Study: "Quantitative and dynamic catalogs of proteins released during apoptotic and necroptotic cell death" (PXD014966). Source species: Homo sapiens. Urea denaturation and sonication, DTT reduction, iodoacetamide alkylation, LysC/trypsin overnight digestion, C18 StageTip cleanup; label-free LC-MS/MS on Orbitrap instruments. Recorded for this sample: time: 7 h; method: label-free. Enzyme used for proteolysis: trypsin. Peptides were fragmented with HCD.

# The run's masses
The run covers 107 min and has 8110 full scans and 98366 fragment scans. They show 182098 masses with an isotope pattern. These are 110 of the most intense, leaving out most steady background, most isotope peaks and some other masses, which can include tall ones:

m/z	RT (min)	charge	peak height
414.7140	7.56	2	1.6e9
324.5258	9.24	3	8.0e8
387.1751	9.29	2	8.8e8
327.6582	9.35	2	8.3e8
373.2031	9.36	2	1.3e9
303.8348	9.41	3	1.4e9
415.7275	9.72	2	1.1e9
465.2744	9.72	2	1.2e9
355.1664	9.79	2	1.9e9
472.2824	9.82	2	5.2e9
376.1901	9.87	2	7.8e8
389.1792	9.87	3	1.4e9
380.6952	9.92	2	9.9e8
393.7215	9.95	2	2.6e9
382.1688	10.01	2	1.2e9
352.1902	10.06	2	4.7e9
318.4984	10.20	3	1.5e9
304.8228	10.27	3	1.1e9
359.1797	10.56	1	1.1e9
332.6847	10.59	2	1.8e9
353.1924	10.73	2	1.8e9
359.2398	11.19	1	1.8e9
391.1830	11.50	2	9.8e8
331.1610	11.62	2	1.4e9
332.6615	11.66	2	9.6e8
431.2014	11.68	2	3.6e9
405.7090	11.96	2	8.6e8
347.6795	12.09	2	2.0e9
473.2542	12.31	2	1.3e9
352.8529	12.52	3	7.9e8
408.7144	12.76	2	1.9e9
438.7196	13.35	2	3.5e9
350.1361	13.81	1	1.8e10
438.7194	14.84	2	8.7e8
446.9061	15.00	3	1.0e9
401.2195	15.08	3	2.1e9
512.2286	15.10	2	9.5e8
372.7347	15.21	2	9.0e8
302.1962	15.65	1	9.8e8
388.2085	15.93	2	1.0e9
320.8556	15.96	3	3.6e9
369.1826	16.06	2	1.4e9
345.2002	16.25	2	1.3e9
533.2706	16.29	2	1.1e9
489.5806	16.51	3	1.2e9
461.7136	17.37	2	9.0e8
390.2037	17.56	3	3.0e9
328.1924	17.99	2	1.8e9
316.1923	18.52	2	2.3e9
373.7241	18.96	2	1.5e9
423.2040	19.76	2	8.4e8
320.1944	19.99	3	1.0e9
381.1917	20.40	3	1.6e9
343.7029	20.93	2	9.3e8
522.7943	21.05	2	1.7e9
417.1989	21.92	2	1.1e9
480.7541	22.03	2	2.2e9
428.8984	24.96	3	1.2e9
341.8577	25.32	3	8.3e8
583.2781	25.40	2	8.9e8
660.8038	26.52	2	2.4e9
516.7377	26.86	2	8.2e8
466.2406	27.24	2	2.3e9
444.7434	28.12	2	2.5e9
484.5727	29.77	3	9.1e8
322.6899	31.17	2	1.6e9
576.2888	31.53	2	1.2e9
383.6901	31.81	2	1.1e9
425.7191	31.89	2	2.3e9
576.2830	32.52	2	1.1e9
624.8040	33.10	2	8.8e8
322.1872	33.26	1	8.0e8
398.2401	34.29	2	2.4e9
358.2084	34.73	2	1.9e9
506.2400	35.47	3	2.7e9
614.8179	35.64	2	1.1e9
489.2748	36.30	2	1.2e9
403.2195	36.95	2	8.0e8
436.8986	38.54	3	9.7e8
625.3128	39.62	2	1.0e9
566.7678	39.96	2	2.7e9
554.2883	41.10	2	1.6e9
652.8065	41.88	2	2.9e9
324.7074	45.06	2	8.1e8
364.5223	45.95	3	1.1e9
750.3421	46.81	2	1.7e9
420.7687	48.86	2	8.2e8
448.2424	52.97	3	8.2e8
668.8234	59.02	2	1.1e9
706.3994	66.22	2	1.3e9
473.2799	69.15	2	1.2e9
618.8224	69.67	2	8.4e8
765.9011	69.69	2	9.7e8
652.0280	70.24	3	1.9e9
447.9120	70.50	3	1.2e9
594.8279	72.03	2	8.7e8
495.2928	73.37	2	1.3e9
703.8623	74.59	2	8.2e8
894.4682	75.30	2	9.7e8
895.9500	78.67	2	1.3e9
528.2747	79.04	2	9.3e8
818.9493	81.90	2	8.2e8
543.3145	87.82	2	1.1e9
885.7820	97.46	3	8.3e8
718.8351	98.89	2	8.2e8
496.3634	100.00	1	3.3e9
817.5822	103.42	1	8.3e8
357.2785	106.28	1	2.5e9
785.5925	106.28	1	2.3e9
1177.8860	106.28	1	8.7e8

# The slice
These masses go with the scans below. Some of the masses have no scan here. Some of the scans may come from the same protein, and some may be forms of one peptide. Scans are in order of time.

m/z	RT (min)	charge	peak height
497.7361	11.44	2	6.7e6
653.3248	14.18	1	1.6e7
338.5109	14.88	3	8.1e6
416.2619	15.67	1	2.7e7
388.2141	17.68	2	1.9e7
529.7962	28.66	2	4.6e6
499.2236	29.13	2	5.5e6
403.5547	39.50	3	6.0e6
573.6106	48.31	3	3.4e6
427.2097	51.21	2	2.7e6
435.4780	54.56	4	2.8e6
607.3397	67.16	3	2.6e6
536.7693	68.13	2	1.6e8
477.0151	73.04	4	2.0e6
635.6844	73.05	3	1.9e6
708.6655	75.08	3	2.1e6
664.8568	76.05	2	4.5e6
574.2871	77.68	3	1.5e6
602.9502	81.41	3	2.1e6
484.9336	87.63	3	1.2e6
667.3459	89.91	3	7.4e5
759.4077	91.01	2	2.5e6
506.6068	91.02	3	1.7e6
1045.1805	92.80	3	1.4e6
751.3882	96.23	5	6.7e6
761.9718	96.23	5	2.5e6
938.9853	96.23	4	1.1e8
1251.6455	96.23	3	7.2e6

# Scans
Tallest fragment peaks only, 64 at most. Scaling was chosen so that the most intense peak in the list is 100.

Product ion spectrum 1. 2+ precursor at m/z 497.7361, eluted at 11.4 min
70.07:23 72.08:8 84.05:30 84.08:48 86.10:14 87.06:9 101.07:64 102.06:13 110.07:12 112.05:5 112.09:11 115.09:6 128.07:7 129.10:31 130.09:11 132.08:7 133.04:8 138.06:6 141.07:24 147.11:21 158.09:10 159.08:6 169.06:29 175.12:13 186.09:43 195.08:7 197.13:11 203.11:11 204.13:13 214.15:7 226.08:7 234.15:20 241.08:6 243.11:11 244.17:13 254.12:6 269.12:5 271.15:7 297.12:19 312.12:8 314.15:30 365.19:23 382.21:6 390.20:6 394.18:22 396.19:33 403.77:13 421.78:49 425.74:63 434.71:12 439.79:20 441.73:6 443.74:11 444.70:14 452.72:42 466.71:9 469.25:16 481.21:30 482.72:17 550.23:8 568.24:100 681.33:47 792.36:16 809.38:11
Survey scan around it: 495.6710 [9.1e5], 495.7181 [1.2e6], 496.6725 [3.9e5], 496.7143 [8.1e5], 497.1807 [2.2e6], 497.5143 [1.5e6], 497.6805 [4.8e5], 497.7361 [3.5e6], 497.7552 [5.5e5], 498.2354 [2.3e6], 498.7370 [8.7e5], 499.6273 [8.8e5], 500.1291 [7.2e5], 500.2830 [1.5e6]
Annotated peaks:
147.11,y1
234.15,y2
394.18,y3
481.21,y4
568.24,y5
681.33,y6
809.38,y7
186.09,b2
314.15,b3
129.10,y1-H2O
130.09,y1-NH3
550.23,y5-H2O
792.36,y7-NH3
396.19,y7-H2O++
169.06,b2-NH3
297.12,b3-NH3
158.09,a2
84.05,imm(Q-NH3)
84.08,imm(K-NH3)
86.10,imm(L/I)
87.06,imm(N)
101.07,imm(Q)
133.04,imm(C(cam))
Assignment: ANQLSSC(cam)SK
Estimated confidence: confident
Not ruled out: -

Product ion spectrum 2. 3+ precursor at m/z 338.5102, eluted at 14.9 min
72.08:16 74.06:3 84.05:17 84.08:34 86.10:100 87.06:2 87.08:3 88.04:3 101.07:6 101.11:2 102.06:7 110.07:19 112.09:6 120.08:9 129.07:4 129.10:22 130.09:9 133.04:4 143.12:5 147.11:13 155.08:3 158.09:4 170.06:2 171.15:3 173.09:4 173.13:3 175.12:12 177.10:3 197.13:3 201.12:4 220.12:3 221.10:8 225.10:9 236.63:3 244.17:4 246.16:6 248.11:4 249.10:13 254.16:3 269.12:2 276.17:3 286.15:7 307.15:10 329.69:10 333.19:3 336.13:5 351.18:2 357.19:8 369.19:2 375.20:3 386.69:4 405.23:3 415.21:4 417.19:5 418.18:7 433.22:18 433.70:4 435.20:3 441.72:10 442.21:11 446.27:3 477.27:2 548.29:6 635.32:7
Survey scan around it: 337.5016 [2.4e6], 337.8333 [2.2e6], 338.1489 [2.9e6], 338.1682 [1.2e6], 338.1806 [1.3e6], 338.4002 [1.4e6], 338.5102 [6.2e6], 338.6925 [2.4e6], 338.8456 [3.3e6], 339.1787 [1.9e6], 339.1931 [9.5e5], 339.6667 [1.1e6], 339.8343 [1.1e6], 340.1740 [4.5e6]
Annotated peaks:
147.11,y1
74.06,y1++
307.15,y2
435.20,y3
548.29,y4
635.32,y5
386.69,y6++
129.10,y1-H2O
130.09,y1-NH3
417.19,y3-H2O
418.18,y3-NH3
441.72,y7-H2O++
442.21,y7-NH3++
84.05,imm(Q-NH3)
84.08,imm(K-NH3)
86.10,imm(L/I)
101.07,imm(Q)
101.11,imm(K)
110.07,imm(H)
133.04,imm(C(cam))
Assignment: LQHSLQC(cam)K
Estimated confidence: confident
Not ruled out: -

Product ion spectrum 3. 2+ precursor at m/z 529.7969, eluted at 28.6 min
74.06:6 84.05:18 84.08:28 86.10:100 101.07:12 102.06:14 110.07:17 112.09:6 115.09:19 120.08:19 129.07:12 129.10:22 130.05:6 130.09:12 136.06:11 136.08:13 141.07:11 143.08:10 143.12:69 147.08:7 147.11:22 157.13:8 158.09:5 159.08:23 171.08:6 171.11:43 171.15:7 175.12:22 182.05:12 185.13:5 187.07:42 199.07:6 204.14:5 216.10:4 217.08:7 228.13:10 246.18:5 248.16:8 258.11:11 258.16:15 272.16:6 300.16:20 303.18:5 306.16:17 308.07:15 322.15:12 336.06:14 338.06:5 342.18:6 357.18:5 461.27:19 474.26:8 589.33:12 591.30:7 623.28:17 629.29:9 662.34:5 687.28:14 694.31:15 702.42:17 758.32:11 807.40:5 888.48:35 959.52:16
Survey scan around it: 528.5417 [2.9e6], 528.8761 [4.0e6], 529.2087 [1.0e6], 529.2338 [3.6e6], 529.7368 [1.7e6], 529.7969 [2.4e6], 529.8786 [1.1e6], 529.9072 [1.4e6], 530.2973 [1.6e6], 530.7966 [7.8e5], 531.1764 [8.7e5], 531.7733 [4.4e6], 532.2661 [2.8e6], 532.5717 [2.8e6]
Annotated peaks:
147.11,y1
246.18,y2
461.27,y4
589.33,y5
702.42,y6
888.48,y8
959.52,y9
171.11,b2
228.13,b3
357.18,b4
129.10,y1-H2O
130.09,y1-NH3
143.12,a2
258.11,internal-AGE
300.16,internal-GEL
84.05,imm(E-H2O)
84.08,imm(K-NH3)
86.10,imm(L/I)
101.07,imm(Q)
102.06,imm(E)
Assignment: VAGELQSQVK
Estimated confidence: confident
Not ruled out: -

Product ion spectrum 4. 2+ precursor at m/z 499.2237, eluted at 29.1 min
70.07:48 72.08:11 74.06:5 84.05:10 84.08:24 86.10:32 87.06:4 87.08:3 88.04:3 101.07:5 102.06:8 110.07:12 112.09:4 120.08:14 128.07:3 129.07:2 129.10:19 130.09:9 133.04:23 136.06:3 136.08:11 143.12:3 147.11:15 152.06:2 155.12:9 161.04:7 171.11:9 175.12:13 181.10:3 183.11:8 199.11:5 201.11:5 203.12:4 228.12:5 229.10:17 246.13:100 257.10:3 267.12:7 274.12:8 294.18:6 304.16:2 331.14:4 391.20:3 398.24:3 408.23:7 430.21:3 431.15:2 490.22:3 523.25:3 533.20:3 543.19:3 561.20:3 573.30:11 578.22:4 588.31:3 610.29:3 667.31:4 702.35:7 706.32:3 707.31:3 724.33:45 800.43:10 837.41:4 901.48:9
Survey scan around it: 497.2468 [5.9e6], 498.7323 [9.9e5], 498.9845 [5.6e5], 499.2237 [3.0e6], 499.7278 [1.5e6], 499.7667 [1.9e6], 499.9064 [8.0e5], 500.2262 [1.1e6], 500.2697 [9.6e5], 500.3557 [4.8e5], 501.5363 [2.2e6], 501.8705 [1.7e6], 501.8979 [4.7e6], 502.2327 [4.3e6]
Annotated peaks:
147.11,y1
294.18,y2
408.23,y3
610.29,y5
667.31,y6
724.33,y7
837.41,y8
274.12,b2
331.14,b3
129.10,y1-H2O
130.09,y1-NH3
391.20,y3-NH3
706.32,y7-H2O
133.04,a1
246.13,a2
490.22,prec-H2O++
143.12,internal-LG-CO
171.11,internal-LG
84.08,imm(K-NH3)
86.10,imm(L/I)
87.06,imm(N)
88.04,imm(D)
120.08,imm(F)
Assignment: C(cam)LGGSDNFK
Estimated confidence: confident
Not ruled out: -

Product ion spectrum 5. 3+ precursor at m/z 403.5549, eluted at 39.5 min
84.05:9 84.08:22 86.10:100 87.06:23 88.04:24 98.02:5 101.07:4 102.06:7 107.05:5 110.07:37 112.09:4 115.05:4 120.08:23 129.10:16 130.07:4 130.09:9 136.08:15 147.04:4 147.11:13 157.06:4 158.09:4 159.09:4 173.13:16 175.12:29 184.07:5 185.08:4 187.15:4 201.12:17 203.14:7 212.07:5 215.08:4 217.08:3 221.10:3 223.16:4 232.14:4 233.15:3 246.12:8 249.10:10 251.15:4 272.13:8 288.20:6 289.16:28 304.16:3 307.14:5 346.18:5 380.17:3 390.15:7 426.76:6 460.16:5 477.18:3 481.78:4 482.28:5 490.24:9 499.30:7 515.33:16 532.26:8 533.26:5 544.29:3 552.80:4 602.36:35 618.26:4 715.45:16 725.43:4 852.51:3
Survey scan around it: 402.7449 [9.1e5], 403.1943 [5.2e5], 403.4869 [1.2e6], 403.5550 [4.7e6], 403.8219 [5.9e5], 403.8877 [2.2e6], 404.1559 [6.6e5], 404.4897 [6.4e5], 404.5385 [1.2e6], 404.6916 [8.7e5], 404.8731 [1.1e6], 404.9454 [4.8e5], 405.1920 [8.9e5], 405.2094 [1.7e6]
Annotated peaks:
175.12,y1
289.16,y2
515.33,y4
602.36,y5
715.45,y6
852.51,y7
426.76,y7++
158.09,y1-NH3
272.13,y2-NH3
481.78,y8-H2O++
482.28,y8-NH3++
212.07,b2-NH3
477.18,b4-NH3
87.06,a1
173.13,internal-IS-CO
201.12,internal-IS
223.16,internal-HI-CO
251.15,internal-HI
380.17,internal-NQH
84.05,imm(Q-NH3)
86.10,imm(L/I)
101.07,imm(Q)
110.07,imm(H)
112.09,imm(R-NH3)
Assignment: NNQHISLLNR
Estimated confidence: confident
Not ruled out: -

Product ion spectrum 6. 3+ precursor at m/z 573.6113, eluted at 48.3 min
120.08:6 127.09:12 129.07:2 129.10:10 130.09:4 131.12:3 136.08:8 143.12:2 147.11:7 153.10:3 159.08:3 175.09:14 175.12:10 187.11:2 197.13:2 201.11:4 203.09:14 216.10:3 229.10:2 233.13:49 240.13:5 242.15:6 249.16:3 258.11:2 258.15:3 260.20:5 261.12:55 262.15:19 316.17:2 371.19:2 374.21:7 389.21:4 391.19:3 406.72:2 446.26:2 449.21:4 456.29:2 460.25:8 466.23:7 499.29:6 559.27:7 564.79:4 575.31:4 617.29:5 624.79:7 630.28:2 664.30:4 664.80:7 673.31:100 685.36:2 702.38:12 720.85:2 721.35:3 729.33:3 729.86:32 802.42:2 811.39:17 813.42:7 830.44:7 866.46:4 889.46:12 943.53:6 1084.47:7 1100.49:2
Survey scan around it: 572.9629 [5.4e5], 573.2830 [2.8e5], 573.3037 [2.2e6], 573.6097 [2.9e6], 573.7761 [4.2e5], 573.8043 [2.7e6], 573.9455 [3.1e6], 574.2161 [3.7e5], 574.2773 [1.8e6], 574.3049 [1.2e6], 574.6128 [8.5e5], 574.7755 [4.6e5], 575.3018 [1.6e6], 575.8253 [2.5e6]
Annotated peaks:
175.12,y1
262.15,y2
391.19,y3
617.29,y5
466.23,y8++
559.27,y10++
624.79,y11++
673.31,y12++
449.21,y12+++
729.86,y13++
811.39,y14++
261.12,b2
374.21,b3
1100.49,y10-NH3
664.30,y12-H2O++
664.80,y12-NH3++
720.85,y13-H2O++
233.13,a2
159.08,internal-AS
201.11,internal-PM-CO
229.10,internal-PM
258.11,internal-GEA
136.08,imm(Y)
721.35,y13-H2O++ isotope
Assignment: PYLPMGEASRPEESR
Estimated confidence: confident
Not ruled out: -

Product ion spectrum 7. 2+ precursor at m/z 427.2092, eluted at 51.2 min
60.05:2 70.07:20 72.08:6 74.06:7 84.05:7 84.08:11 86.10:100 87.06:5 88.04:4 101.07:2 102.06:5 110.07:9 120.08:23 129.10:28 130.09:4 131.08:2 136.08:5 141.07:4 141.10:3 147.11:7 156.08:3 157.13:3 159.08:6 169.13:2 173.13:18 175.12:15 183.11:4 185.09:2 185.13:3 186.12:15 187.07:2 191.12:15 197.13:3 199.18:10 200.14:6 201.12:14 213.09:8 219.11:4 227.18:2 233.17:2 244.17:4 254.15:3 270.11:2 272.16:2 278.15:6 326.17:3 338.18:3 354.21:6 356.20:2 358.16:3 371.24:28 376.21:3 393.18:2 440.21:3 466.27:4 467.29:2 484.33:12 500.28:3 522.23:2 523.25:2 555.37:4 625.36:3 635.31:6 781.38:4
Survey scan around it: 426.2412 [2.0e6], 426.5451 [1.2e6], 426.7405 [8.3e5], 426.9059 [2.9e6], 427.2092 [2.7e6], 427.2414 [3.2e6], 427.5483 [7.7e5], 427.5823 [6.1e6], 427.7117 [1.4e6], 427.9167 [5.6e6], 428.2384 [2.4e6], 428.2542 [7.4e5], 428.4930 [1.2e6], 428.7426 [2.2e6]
Annotated peaks:
147.11,y1
278.15,y2
393.18,y3
522.23,y4
635.31,y5
219.11,b2
129.10,y1-H2O
130.09,y1-NH3
191.12,a2
358.16,internal-LED
84.05,imm(E-H2O)
84.08,imm(K-NH3)
86.10,imm(L/I)
88.04,imm(D)
102.06,imm(E)
120.08,imm(F)
Assignment: AFLEDMK
Estimated confidence: fairly confident
Not ruled out: -

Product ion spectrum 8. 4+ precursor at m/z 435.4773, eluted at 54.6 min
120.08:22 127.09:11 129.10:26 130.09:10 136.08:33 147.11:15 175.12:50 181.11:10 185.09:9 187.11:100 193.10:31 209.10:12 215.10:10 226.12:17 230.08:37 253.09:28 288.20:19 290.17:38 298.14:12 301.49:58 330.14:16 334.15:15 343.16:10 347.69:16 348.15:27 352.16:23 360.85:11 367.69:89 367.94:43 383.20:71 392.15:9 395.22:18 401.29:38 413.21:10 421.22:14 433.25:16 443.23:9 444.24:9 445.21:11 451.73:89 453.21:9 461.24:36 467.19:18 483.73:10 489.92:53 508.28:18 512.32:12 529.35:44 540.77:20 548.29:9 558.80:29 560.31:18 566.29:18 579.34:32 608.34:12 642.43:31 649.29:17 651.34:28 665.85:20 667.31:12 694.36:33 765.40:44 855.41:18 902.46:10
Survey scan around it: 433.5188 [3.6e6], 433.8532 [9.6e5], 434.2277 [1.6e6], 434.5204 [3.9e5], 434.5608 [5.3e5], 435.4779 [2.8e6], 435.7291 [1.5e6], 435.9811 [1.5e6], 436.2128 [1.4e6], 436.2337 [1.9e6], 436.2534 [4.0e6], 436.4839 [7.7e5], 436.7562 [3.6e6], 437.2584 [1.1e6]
Annotated peaks:
147.11,y1
413.21,y3
855.41,y7
540.77,y9++
360.85,y9+++
185.09,b2
348.15,b3
461.24,b4
560.31,b5
129.10,y1-H2O
130.09,y1-NH3
483.73,y8-NH3++
330.14,b3-H2O
443.23,b4-H2O
433.25,a4
120.08,imm(F)
136.08,imm(Y)
Assignment: PSYLVVPQTGFHHEK
Estimated confidence: confident
Not ruled out: -

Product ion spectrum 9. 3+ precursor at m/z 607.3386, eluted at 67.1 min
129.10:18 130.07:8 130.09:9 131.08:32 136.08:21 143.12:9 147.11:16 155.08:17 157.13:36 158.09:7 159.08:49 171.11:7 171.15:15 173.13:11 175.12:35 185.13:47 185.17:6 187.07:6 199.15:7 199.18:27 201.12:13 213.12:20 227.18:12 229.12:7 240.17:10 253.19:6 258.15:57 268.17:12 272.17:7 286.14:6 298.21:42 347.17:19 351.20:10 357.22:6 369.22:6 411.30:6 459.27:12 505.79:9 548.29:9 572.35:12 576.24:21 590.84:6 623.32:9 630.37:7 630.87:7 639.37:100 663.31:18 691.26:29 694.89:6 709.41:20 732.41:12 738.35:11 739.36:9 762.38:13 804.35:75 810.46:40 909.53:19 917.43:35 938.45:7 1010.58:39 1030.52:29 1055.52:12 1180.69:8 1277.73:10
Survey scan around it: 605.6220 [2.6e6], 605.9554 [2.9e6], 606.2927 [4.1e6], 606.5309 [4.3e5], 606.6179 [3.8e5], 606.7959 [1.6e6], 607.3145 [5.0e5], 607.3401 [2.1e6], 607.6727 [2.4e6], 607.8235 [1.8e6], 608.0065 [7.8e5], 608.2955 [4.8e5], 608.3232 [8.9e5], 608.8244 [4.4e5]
Annotated peaks:
175.12,y1
459.27,y4
572.35,y5
709.41,y6
810.46,y7
909.53,y8
1010.58,y9
505.79,y9++
1180.69,y11
590.84,y11++
1277.73,y12
639.37,y12++
732.41,y14++
159.08,b2
258.15,b3
357.22,b4
158.09,y1-NH3
630.37,y12-H2O++
694.89,y13-H2O++
131.08,a2
143.12,internal-AV-CO
155.08,internal-PG
157.13,internal-LA-CO
171.11,internal-AV
171.15,internal-VV-CO
173.13,internal-TV-CO
185.13,internal-LA
187.07,internal-GE
199.15,internal-VV
201.12,internal-TV
268.17,internal-PGI
286.14,internal-VGE
369.22,internal-PGIT
630.87,y12-H2O++ isotope
Assignment: SAVVGEPGITVTHLAVNR
Estimated confidence: confident
Not ruled out: -

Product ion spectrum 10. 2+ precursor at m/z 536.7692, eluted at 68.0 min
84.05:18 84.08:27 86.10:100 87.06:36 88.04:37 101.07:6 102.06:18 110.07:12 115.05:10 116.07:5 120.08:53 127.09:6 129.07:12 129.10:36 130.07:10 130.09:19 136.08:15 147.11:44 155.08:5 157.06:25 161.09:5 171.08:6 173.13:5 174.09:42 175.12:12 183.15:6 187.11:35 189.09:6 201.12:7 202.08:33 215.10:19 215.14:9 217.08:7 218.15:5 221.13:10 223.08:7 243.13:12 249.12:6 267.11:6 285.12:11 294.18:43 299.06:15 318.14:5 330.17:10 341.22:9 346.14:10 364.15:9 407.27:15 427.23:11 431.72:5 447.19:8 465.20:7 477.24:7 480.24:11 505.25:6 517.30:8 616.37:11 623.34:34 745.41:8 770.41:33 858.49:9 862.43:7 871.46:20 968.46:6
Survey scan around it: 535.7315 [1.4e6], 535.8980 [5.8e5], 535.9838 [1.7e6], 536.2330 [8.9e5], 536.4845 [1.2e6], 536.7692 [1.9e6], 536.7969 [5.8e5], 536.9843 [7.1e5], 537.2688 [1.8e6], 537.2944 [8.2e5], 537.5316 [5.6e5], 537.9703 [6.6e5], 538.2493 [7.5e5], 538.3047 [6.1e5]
Annotated peaks:
147.11,y1
294.18,y2
407.27,y3
623.34,y5
770.41,y6
871.46,y7
202.08,b2
129.10,y1-H2O
130.09,y1-NH3
427.23,y7-H2O++
285.12,b3-H2O
87.06,a1
174.09,a2
161.09,internal-ST-CO
171.08,internal-ST-H2O
189.09,internal-ST
215.14,internal-EI-CO
217.08,internal-SE
221.13,internal-TF-CO
243.13,internal-EI
249.12,internal-TF
330.17,internal-SEI
346.14,internal-FSE-H2O
364.15,internal-FSE
465.20,internal-TFSE
477.24,internal-FSEI
84.05,imm(E-H2O)
84.08,imm(K-NH3)
86.10,imm(L/I)
102.06,imm(E)
120.08,imm(F)
Assignment: NSTFSEIFK
Estimated confidence: confident
Not ruled out: -
Another precursor seems to contribute: DVLEVGELAK, 2+, precursor 536.80. Ions: b2 215.10, y2 218.15, y5 517.30, y6 616.37, y7 745.41, y8 858.49

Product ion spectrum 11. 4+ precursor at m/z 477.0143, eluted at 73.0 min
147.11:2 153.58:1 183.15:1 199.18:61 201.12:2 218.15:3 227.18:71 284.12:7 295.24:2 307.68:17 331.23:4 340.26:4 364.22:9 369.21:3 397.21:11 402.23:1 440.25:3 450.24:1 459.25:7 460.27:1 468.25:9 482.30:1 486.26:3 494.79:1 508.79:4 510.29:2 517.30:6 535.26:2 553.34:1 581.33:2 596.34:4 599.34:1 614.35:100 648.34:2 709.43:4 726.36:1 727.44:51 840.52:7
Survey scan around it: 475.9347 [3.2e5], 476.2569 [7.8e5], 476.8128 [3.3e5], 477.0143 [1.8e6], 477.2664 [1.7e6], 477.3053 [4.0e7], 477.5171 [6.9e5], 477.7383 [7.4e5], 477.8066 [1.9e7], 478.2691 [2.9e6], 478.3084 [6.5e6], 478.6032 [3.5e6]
Annotated peaks:
147.11,y1
218.15,y2
535.26,y5
648.34,y6
402.23,b7++
459.25,b8++
508.79,b9++
201.12,y2-NH3
599.34,y11-H2O++
Assignment: GRPLHELNVLQLGMEAK
Estimated confidence: fairly confident
Not ruled out: -

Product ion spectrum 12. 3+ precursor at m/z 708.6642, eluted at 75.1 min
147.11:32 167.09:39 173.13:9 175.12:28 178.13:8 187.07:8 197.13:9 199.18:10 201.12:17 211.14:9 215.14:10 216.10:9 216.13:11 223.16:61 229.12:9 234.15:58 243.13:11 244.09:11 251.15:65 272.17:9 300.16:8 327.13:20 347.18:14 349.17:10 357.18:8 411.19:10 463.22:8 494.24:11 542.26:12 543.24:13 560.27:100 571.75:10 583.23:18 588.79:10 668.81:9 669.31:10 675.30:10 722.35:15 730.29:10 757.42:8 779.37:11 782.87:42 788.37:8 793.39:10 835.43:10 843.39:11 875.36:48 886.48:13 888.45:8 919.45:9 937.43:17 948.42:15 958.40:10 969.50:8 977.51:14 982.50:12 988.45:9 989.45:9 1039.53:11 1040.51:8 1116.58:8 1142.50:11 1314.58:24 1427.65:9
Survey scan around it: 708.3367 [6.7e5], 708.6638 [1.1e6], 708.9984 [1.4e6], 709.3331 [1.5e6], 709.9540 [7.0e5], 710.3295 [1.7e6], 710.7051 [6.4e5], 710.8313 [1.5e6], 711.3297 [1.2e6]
Annotated peaks:
147.11,y1
234.15,y2
349.17,y3
463.22,y4
560.27,y5
675.30,y6
948.42,y8
1142.50,y9
571.75,y9++
937.43,y15++
251.15,b2
494.24,b4
722.35,b6
835.43,b7
982.50,b8
588.79,b9++
668.81,b10++
782.87,b12++
989.45,b16++
216.13,y2-H2O
542.26,y5-H2O
543.24,y5-NH3
347.18,b3-H2O
223.16,a2
201.12,internal-ID-CO
215.14,internal-EI-CO
216.10,internal-NE-CO
229.12,internal-ID
243.13,internal-EI
244.09,internal-NE
327.13,internal-DPN
357.18,internal-LNE
669.31,b10++ isotope
Assignment: HLNEIDLFH(cam)C(cam)IDPNDSK
Estimated confidence: fairly confident
Not ruled out: -

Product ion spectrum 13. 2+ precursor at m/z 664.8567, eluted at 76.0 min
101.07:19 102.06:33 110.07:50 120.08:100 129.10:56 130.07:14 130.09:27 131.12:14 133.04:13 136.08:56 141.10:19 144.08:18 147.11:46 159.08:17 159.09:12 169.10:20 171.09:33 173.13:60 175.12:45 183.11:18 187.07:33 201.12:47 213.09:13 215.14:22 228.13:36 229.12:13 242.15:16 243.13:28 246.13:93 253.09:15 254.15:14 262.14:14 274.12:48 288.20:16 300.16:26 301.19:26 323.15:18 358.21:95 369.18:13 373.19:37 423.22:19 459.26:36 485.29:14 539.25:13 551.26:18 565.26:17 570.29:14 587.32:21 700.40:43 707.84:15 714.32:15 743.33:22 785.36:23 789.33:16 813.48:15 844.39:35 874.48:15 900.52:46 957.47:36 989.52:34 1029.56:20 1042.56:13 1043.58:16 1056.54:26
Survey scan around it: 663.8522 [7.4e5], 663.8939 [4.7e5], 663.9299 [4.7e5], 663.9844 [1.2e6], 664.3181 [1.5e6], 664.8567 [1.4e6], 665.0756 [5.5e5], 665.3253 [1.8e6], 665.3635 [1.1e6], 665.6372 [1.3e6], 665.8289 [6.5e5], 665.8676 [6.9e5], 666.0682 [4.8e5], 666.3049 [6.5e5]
Annotated peaks:
147.11,y1
358.21,y4
459.26,y5
587.32,y6
700.40,y7
813.48,y8
900.52,y9
1029.56,y10
187.07,b2
300.16,b3
129.10,y1-H2O
130.09,y1-NH3
570.29,y6-NH3
159.08,a2
101.07,imm(Q)
102.06,imm(E)
Assignment: ADLESLLQTPGGK
Estimated confidence: confident
Not ruled out: -

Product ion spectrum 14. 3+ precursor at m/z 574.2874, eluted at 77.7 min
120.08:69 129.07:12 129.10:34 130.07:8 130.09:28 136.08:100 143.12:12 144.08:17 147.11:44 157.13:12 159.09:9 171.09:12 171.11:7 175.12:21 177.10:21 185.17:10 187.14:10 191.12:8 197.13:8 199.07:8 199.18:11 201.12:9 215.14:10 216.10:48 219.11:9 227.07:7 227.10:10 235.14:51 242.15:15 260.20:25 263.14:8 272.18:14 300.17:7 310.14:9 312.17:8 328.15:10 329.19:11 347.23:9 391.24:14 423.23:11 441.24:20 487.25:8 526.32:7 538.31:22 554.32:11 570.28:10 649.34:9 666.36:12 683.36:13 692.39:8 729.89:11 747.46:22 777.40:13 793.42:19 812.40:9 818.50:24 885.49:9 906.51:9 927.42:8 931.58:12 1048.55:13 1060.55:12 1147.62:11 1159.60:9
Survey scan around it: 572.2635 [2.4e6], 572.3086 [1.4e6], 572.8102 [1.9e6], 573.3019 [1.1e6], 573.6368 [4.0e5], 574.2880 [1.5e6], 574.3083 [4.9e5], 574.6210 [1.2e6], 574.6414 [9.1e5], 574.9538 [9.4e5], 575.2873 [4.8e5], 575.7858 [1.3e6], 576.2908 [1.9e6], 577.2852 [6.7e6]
Annotated peaks:
147.11,y1
260.20,y2
391.24,y3
538.31,y4
666.36,y5
441.24,b4
554.32,b5
683.36,b6
812.40,b7
927.42,b8
129.10,y1-H2O
130.09,y1-NH3
649.34,y5-NH3
777.40,y6-NH3
423.23,b4-H2O
526.32,a5
310.14,internal-PET-H2O
328.15,internal-PET
570.28,internal-PETLE
120.08,imm(F)
Assignment: IPETLEEDQQFMLK
Estimated confidence: confident
Not ruled out: -

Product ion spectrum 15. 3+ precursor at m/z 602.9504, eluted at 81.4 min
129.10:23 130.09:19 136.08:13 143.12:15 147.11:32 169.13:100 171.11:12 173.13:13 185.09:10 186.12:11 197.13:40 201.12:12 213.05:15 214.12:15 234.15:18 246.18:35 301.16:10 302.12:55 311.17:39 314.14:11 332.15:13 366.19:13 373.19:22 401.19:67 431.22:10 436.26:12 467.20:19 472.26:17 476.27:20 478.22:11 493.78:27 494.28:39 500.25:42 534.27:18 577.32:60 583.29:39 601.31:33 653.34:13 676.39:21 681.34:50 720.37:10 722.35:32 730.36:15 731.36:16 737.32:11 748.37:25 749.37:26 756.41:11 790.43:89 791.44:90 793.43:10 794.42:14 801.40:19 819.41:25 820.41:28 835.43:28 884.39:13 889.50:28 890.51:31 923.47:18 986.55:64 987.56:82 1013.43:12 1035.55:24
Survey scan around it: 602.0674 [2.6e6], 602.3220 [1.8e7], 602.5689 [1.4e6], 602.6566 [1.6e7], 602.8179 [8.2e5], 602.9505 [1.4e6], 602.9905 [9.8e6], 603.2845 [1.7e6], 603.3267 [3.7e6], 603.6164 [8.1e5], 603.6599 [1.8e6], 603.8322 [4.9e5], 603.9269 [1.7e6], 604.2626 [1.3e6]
Annotated peaks:
147.11,y1
234.15,y2
478.22,y4
737.32,y6
884.39,y7
1013.43,y8
534.27,b4
681.34,b5
794.42,b6
923.47,b7
129.10,y1-H2O
130.09,y1-NH3
332.15,y3-NH3
653.34,a5
136.08,imm(Y)
Assignment: RDYVFIEFC(cam)VEDSK
Estimated confidence: fairly confident
Not ruled out: -

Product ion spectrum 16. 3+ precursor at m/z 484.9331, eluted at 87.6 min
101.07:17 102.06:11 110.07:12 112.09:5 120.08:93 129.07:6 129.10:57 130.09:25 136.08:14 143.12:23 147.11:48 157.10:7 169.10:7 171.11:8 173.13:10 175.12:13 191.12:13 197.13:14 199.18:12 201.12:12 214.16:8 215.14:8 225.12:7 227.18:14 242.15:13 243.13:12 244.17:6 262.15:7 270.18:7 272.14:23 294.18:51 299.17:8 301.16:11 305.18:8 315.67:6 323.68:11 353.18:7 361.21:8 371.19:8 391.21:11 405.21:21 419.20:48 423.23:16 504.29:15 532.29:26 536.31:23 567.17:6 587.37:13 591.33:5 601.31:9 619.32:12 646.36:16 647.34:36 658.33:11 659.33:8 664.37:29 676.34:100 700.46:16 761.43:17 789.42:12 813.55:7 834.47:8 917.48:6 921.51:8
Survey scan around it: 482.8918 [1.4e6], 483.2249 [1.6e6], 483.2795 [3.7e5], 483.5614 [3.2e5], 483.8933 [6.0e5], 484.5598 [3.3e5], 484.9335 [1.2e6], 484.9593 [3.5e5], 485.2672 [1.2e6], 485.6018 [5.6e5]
Annotated peaks:
147.11,y1
294.18,y2
423.23,y3
536.31,y4
664.37,y5
834.47,y7
921.51,y8
272.14,b2
419.20,b3
532.29,b4
619.32,b5
676.34,b6
789.42,b7
917.48,b8
129.10,y1-H2O
130.09,y1-NH3
405.21,y3-H2O
646.36,y5-H2O
647.34,y5-NH3
323.68,y5-H2O++
601.31,b5-H2O
301.16,b5-H2O++
658.33,b6-H2O
391.21,a3
504.29,a4
591.33,a5
761.43,a7
143.12,internal-GI-CO
171.11,internal-GI
173.13,internal-LS-CO
201.12,internal-LS
214.16,internal-IQ-CO
215.14,internal-IE-CO
225.12,internal-IE-H2O
242.15,internal-IQ
243.13,internal-IE
299.17,internal-GIQ
353.18,internal-QIE-H2O
371.19,internal-QIE
101.07,imm(Q)
102.06,imm(E)
112.09,imm(R-NH3)
120.08,imm(F)
Assignment: RDFLSGIQIEFK
Estimated confidence: confident
Not ruled out: -

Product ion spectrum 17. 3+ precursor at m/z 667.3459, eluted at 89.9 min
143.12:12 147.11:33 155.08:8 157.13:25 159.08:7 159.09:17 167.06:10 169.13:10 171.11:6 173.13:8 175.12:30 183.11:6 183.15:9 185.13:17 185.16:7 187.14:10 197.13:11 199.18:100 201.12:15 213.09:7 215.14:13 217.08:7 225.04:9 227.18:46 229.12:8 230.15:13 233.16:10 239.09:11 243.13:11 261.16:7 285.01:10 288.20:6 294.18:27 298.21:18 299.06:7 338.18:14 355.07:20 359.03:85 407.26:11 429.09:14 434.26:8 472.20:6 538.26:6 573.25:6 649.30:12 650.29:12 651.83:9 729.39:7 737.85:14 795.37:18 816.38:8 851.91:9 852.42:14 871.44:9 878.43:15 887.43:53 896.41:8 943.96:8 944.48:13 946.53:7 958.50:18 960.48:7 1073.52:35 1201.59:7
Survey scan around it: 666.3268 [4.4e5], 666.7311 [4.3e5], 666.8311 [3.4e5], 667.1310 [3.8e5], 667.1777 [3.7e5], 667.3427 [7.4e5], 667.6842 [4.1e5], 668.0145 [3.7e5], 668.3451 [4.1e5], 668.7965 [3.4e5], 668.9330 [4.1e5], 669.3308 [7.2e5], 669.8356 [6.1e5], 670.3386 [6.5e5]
Compared with scan 10, the neutral mass is about 927.49 Da heavier. Recurring here: that scan's y1, y2 and y3.
Annotated peaks:
147.11,y1
294.18,y2
407.26,y3
958.50,y8
1073.52,y9
1201.59,y10
651.83,y11++
737.85,y13++
795.37,y14++
851.91,y15++
887.43,y16++
943.96,y17++
227.18,b2
298.21,b3
878.43,y16-H2O++
199.18,a2
157.13,internal-IA-CO
185.13,internal-IA
201.12,internal-LD-CO
215.14,internal-EI-CO
217.08,internal-DT
229.12,internal-LD
230.15,internal-TK
233.16,internal-IF-CO
243.13,internal-EI
261.16,internal-IF
852.42,y15++ isotope
Assignment: IIALDGDTKN(deam)STFSEIFK
Estimated confidence: confident
Not ruled out: -

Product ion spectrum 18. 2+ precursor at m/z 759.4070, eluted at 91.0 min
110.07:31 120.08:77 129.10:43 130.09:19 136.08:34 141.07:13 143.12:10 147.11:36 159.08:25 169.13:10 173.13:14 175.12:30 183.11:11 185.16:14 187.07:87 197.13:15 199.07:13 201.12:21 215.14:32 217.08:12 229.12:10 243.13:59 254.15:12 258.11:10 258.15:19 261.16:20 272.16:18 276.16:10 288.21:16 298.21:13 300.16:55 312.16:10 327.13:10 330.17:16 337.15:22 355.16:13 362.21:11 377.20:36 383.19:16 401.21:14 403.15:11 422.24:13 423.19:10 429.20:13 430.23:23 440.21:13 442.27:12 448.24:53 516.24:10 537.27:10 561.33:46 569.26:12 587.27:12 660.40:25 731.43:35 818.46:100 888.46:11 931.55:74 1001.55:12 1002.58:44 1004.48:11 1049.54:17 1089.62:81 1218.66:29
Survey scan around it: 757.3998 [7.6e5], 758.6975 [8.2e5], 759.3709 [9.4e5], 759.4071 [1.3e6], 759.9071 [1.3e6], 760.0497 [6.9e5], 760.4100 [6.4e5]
Annotated peaks:
147.11,y1
276.16,y2
377.20,y3
448.24,y4
561.33,y5
660.40,y6
731.43,y7
818.46,y8
931.55,y9
1002.58,y10
1089.62,y11
1218.66,y12
187.07,b2
300.16,b3
429.20,b4
516.24,b5
587.27,b6
129.10,y1-H2O
130.09,y1-NH3
258.15,y2-H2O
430.23,y4-H2O
569.26,b6-H2O
159.08,a2
272.16,a3
173.13,internal-LS-CO
183.11,internal-LS-H2O
199.07,internal-ES-H2O
201.12,internal-LS
215.14,internal-EL-CO
217.08,internal-ES
243.13,internal-EL
312.16,internal-LES-H2O
330.17,internal-LES
Assignment: GELESALSAVIATEK
Estimated confidence: confident
Not ruled out: -

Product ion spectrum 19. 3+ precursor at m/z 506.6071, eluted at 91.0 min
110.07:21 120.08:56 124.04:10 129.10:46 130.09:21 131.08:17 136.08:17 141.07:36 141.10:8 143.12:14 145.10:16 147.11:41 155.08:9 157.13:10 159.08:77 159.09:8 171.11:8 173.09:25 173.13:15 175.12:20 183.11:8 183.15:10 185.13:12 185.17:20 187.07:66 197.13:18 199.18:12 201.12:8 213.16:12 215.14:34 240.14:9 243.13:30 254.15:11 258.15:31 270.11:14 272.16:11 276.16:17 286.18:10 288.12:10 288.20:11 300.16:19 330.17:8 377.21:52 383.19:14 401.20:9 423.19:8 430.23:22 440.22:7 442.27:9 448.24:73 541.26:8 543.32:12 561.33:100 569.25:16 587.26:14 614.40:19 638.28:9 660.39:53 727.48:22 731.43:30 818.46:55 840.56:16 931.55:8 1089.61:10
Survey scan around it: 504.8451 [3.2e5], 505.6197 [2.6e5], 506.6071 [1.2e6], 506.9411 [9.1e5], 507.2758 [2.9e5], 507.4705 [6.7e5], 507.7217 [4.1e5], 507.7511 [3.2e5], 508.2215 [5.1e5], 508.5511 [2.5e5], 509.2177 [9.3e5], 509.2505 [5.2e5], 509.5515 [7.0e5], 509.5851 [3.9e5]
The same neutral mass as scan 18, at another charge and at about the same time. The peaks in common include scan 18's y3, y4, y5, y6, y7, y8, y9 and y11.
Annotated peaks:
147.11,y1
276.16,y2
377.21,y3
448.24,y4
561.33,y5
660.39,y6
731.43,y7
818.46,y8
931.55,y9
1089.61,y11
187.07,b2
300.16,b3
587.26,b6
129.10,y1-H2O
130.09,y1-NH3
258.15,y2-H2O
430.23,y4-H2O
543.32,y5-H2O
159.08,a2
272.16,a3
143.12,internal-AV-CO
145.10,internal-AT-CO
155.08,internal-AT-H2O
157.13,internal-AL-CO
171.11,internal-AV
173.09,internal-AT
173.13,internal-LS-CO
183.11,internal-LS-H2O
185.13,internal-AL
185.17,internal-VI-CO
201.12,internal-LS
213.16,internal-VI
215.14,internal-EL-CO
243.13,internal-EL
270.11,internal-ESA-H2O
286.18,internal-IAT
288.12,internal-ESA
330.17,internal-LES
401.20,internal-LESA
Assignment: GELESALSAVIATEK
Estimated confidence: confident
Not ruled out: -

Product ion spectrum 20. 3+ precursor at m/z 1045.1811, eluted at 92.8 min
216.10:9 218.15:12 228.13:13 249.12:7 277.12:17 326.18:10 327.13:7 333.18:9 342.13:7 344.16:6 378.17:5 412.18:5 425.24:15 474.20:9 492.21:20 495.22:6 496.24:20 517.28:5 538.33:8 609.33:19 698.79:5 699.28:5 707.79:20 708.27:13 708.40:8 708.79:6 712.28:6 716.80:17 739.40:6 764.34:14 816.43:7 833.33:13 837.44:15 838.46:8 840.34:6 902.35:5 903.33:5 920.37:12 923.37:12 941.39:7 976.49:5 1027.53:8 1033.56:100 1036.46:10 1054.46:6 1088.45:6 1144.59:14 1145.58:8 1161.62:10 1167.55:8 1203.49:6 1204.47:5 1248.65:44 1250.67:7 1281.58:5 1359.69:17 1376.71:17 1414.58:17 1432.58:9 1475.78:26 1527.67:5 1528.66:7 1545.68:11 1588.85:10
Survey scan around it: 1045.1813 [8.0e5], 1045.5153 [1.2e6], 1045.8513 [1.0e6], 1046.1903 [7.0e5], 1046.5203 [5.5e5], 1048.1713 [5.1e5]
Annotated peaks:
218.15,y2
333.18,y3
496.24,y4
609.33,y5
708.40,y6
837.44,y7
1033.56,y9
517.28,y9++
1161.62,y10
1248.65,y11
1376.71,y12
1475.78,y13
1588.85,y14
277.12,b2
378.17,b3
492.21,b4
833.33,b7
920.37,b8
1088.45,b10
1203.49,b11
1432.58,b13
1545.68,b14
1144.59,y10-NH3
1359.69,y12-NH3
474.20,b4-H2O
902.35,b8-H2O
903.33,b8-NH3
1414.58,b13-H2O
1527.67,b14-H2O
1528.66,b14-NH3
249.12,a2
216.10,internal-TN
228.13,internal-VQ
342.13,internal-PED
344.16,internal-QSQ
412.18,internal-PADQ
425.24,internal-PVEV
538.33,internal-PVEVI
Assignment: FETNPEDSPADQTLIVQSQPVEVIYDAK
Estimated confidence: confident
Not ruled out: -

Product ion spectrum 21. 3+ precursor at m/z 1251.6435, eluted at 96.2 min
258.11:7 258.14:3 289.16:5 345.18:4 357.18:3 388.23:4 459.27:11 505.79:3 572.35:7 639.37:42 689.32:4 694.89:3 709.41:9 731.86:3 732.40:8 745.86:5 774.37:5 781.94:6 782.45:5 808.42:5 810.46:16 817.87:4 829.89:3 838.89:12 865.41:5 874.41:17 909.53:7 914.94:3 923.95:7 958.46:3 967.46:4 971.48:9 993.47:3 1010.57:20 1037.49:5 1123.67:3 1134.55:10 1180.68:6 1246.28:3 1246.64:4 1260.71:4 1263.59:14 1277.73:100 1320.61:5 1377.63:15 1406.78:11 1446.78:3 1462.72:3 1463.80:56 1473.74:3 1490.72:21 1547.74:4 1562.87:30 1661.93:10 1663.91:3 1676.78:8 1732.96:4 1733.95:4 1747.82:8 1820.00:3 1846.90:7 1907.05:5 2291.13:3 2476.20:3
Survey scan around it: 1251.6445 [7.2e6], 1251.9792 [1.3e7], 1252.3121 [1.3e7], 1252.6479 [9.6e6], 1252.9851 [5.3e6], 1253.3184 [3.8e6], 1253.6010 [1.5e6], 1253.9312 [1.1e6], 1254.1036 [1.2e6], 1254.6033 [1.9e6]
Against scan 9, this peptide measures about 1932.91 Da heavier. Shared peaks include scan 9's y7, y8, y9, y9++, y11, y12, y12++ and y14++.
Annotated peaks:
289.16,y2
388.23,y3
459.27,y4
572.35,y5
709.41,y6
810.46,y7
909.53,y8
1010.57,y9
505.79,y9++
1123.67,y10
1180.68,y11
1277.73,y12
639.37,y12++
1406.78,y13
1463.80,y14
732.40,y14++
1562.87,y15
781.94,y15++
1661.93,y16
1732.96,y17
1820.00,y18
1907.05,y19
808.42,b7
971.48,b8
1134.55,b9
1263.59,b10
1320.61,b11
1377.63,b12
689.32,b12++
1490.72,b13
745.86,b13++
1547.74,b14
774.37,b14++
1676.78,b15
838.89,b15++
1747.82,b16
874.41,b16++
1846.90,b17
923.95,b17++
967.46,b18++
2476.20,b24
1260.71,y12-NH3
694.89,y13-H2O++
1446.78,y14-NH3
829.89,b15-H2O++
865.41,b16-H2O++
914.94,b17-H2O++
958.46,b18-H2O++
1037.49,b20-H2O++
1462.72,a13
258.11,internal-GEA
258.14,internal-AVS
345.18,internal-AVSS
357.18,internal-EGGI
Assignment: ILTVEDHYYEGGIGEAVSSAVVGEPGITVTHLAVNR
Estimated confidence: confident
Not ruled out: -

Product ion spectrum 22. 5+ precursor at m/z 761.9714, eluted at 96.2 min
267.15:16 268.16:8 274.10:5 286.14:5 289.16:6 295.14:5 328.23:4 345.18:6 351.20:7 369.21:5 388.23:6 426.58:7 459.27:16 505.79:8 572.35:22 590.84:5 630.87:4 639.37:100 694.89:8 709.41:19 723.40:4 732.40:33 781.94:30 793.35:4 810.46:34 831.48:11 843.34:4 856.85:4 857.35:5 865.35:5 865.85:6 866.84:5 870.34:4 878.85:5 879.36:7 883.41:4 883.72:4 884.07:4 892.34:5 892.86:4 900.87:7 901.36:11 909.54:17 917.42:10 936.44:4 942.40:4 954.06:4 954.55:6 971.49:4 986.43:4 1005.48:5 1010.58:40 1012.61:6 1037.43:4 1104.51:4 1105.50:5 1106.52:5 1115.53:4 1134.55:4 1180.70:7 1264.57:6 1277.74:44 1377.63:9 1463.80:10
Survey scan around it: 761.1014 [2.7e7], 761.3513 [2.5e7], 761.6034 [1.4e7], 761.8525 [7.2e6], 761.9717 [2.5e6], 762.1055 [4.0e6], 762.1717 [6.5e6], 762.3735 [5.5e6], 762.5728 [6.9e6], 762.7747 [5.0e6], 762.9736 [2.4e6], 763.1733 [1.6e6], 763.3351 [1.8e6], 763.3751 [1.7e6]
Relative to scan 21, this peptide measures about 52.91 Da heavier. Shared peaks include that scan's y8, y9, y9++, y12, y12++, y14, y14++ and y15++. Moved by the same mass, divided by the ion's charge: that scan's b15++ to 865.35, b16++ to 900.87.
Annotated peaks:
289.16,y2
388.23,y3
459.27,y4
572.35,y5
709.41,y6
810.46,y7
909.54,y8
1010.58,y9
505.79,y9++
590.84,y11++
1277.74,y12
639.37,y12++
426.58,y12+++
1463.80,y14
732.40,y14++
781.94,y15++
831.48,y16++
328.23,b3
971.49,b8
1134.55,b9
1377.63,b12
865.35,b15++
900.87,b16++
1037.43,b19++
694.89,y13-H2O++
723.40,y14-H2O++
286.14,internal-VGE
345.18,internal-AVSS
369.21,internal-PGIT
865.85,b15++ isotope
901.36,b16++ isotope
Assignment: ILTVEDHYYEGGIGEAVSSAVVGEPGITVTHLAVNR + an iron(III) ion in place of three protons (+52.911 Da) (site open)
Estimated confidence: fairly confident
Not ruled out: -

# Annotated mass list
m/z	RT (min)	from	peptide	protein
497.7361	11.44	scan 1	ANQLSSC(cam)SK	GOLGA8N (or a close relative)
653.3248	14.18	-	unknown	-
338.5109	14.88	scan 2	LQHSLQC(cam)K	GOLGA8N (or a close relative)
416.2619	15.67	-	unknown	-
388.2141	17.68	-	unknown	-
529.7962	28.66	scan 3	VAGELQSQVK	GOLGA8N (or a close relative)
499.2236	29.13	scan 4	C(cam)LGGSDNFK	PTGES3
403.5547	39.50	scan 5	NNQHISLLNR	GOLGA8N (or a close relative)
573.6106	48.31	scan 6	PYLPMGEASRPEESR	GIT2
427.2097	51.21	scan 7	AFLEDMK	THUMPD1
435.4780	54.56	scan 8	PSYLVVPQTGFHHEK	VPS13C
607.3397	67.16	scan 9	SAVVGEPGITVTHLAVNR	TKT
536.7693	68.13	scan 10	NSTFSEIFK	TKT
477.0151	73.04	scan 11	GRPLHELNVLQLGMEAK	VPS13C
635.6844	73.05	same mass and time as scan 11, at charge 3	GRPLHELNVLQLGMEAK	VPS13C
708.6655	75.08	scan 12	HLNEIDLFH(cam)C(cam)IDPNDSK	PTGES3
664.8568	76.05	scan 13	ADLESLLQTPGGK	NCAPG2
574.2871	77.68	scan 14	IPETLEEDQQFMLK	SEC63
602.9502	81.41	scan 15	RDYVFIEFC(cam)VEDSK	PTGES3
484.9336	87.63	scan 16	RDFLSGIQIEFK	VPS13C
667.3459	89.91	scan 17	IIALDGDTKN(deam)STFSEIFK	TKT
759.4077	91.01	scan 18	GELESALSAVIATEK	GOLGA8N (or a close relative)
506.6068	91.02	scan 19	GELESALSAVIATEK	GOLGA8N (or a close relative)
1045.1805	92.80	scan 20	FETNPEDSPADQTLIVQSQPVEVIYDAK	VPS13C
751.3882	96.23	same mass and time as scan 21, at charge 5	ILTVEDHYYEGGIGEAVSSAVVGEPGITVTHLAVNR	TKT
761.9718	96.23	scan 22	ILTVEDHYYEGGIGEAVSSAVVGEPGITVTHLAVNR with an iron(III) ion in place of three protons (+52.911 Da); the site is not settled	TKT
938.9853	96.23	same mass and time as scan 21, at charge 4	ILTVEDHYYEGGIGEAVSSAVVGEPGITVTHLAVNR	TKT
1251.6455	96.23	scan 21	ILTVEDHYYEGGIGEAVSSAVVGEPGITVTHLAVNR	TKT

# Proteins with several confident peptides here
- Scans 1, 2, 3, 5, 18 and 19: 5 peptides of Golgin subfamily A member 8N (GOLGA8N, F8WBI6). These scans cover residues 170-192, 195-203 and 318-337 of its 632 residues. Each could also come from a close relative.
- Scans 4, 12 and 15: 3 peptides of Prostaglandin E synthase 3 (PTGES3, Q15185). These scans cover residues 12-25 and 40-65 of its 160 residues.
- Scans 8, 11, 16 and 20: 4 peptides of Intermembrane lipid transfer protein VPS13C (VPS13C, Q709C8). These scans cover residues 612-639, 696-710, 1446-1462 and 3181-3192 of its 3753 residues.
- Scans 9, 10, 17, 21 and 22: 4 peptides of Transketolase (TKT, P29401). These scans cover residues 335-352 and 556-591 of its 623 residues.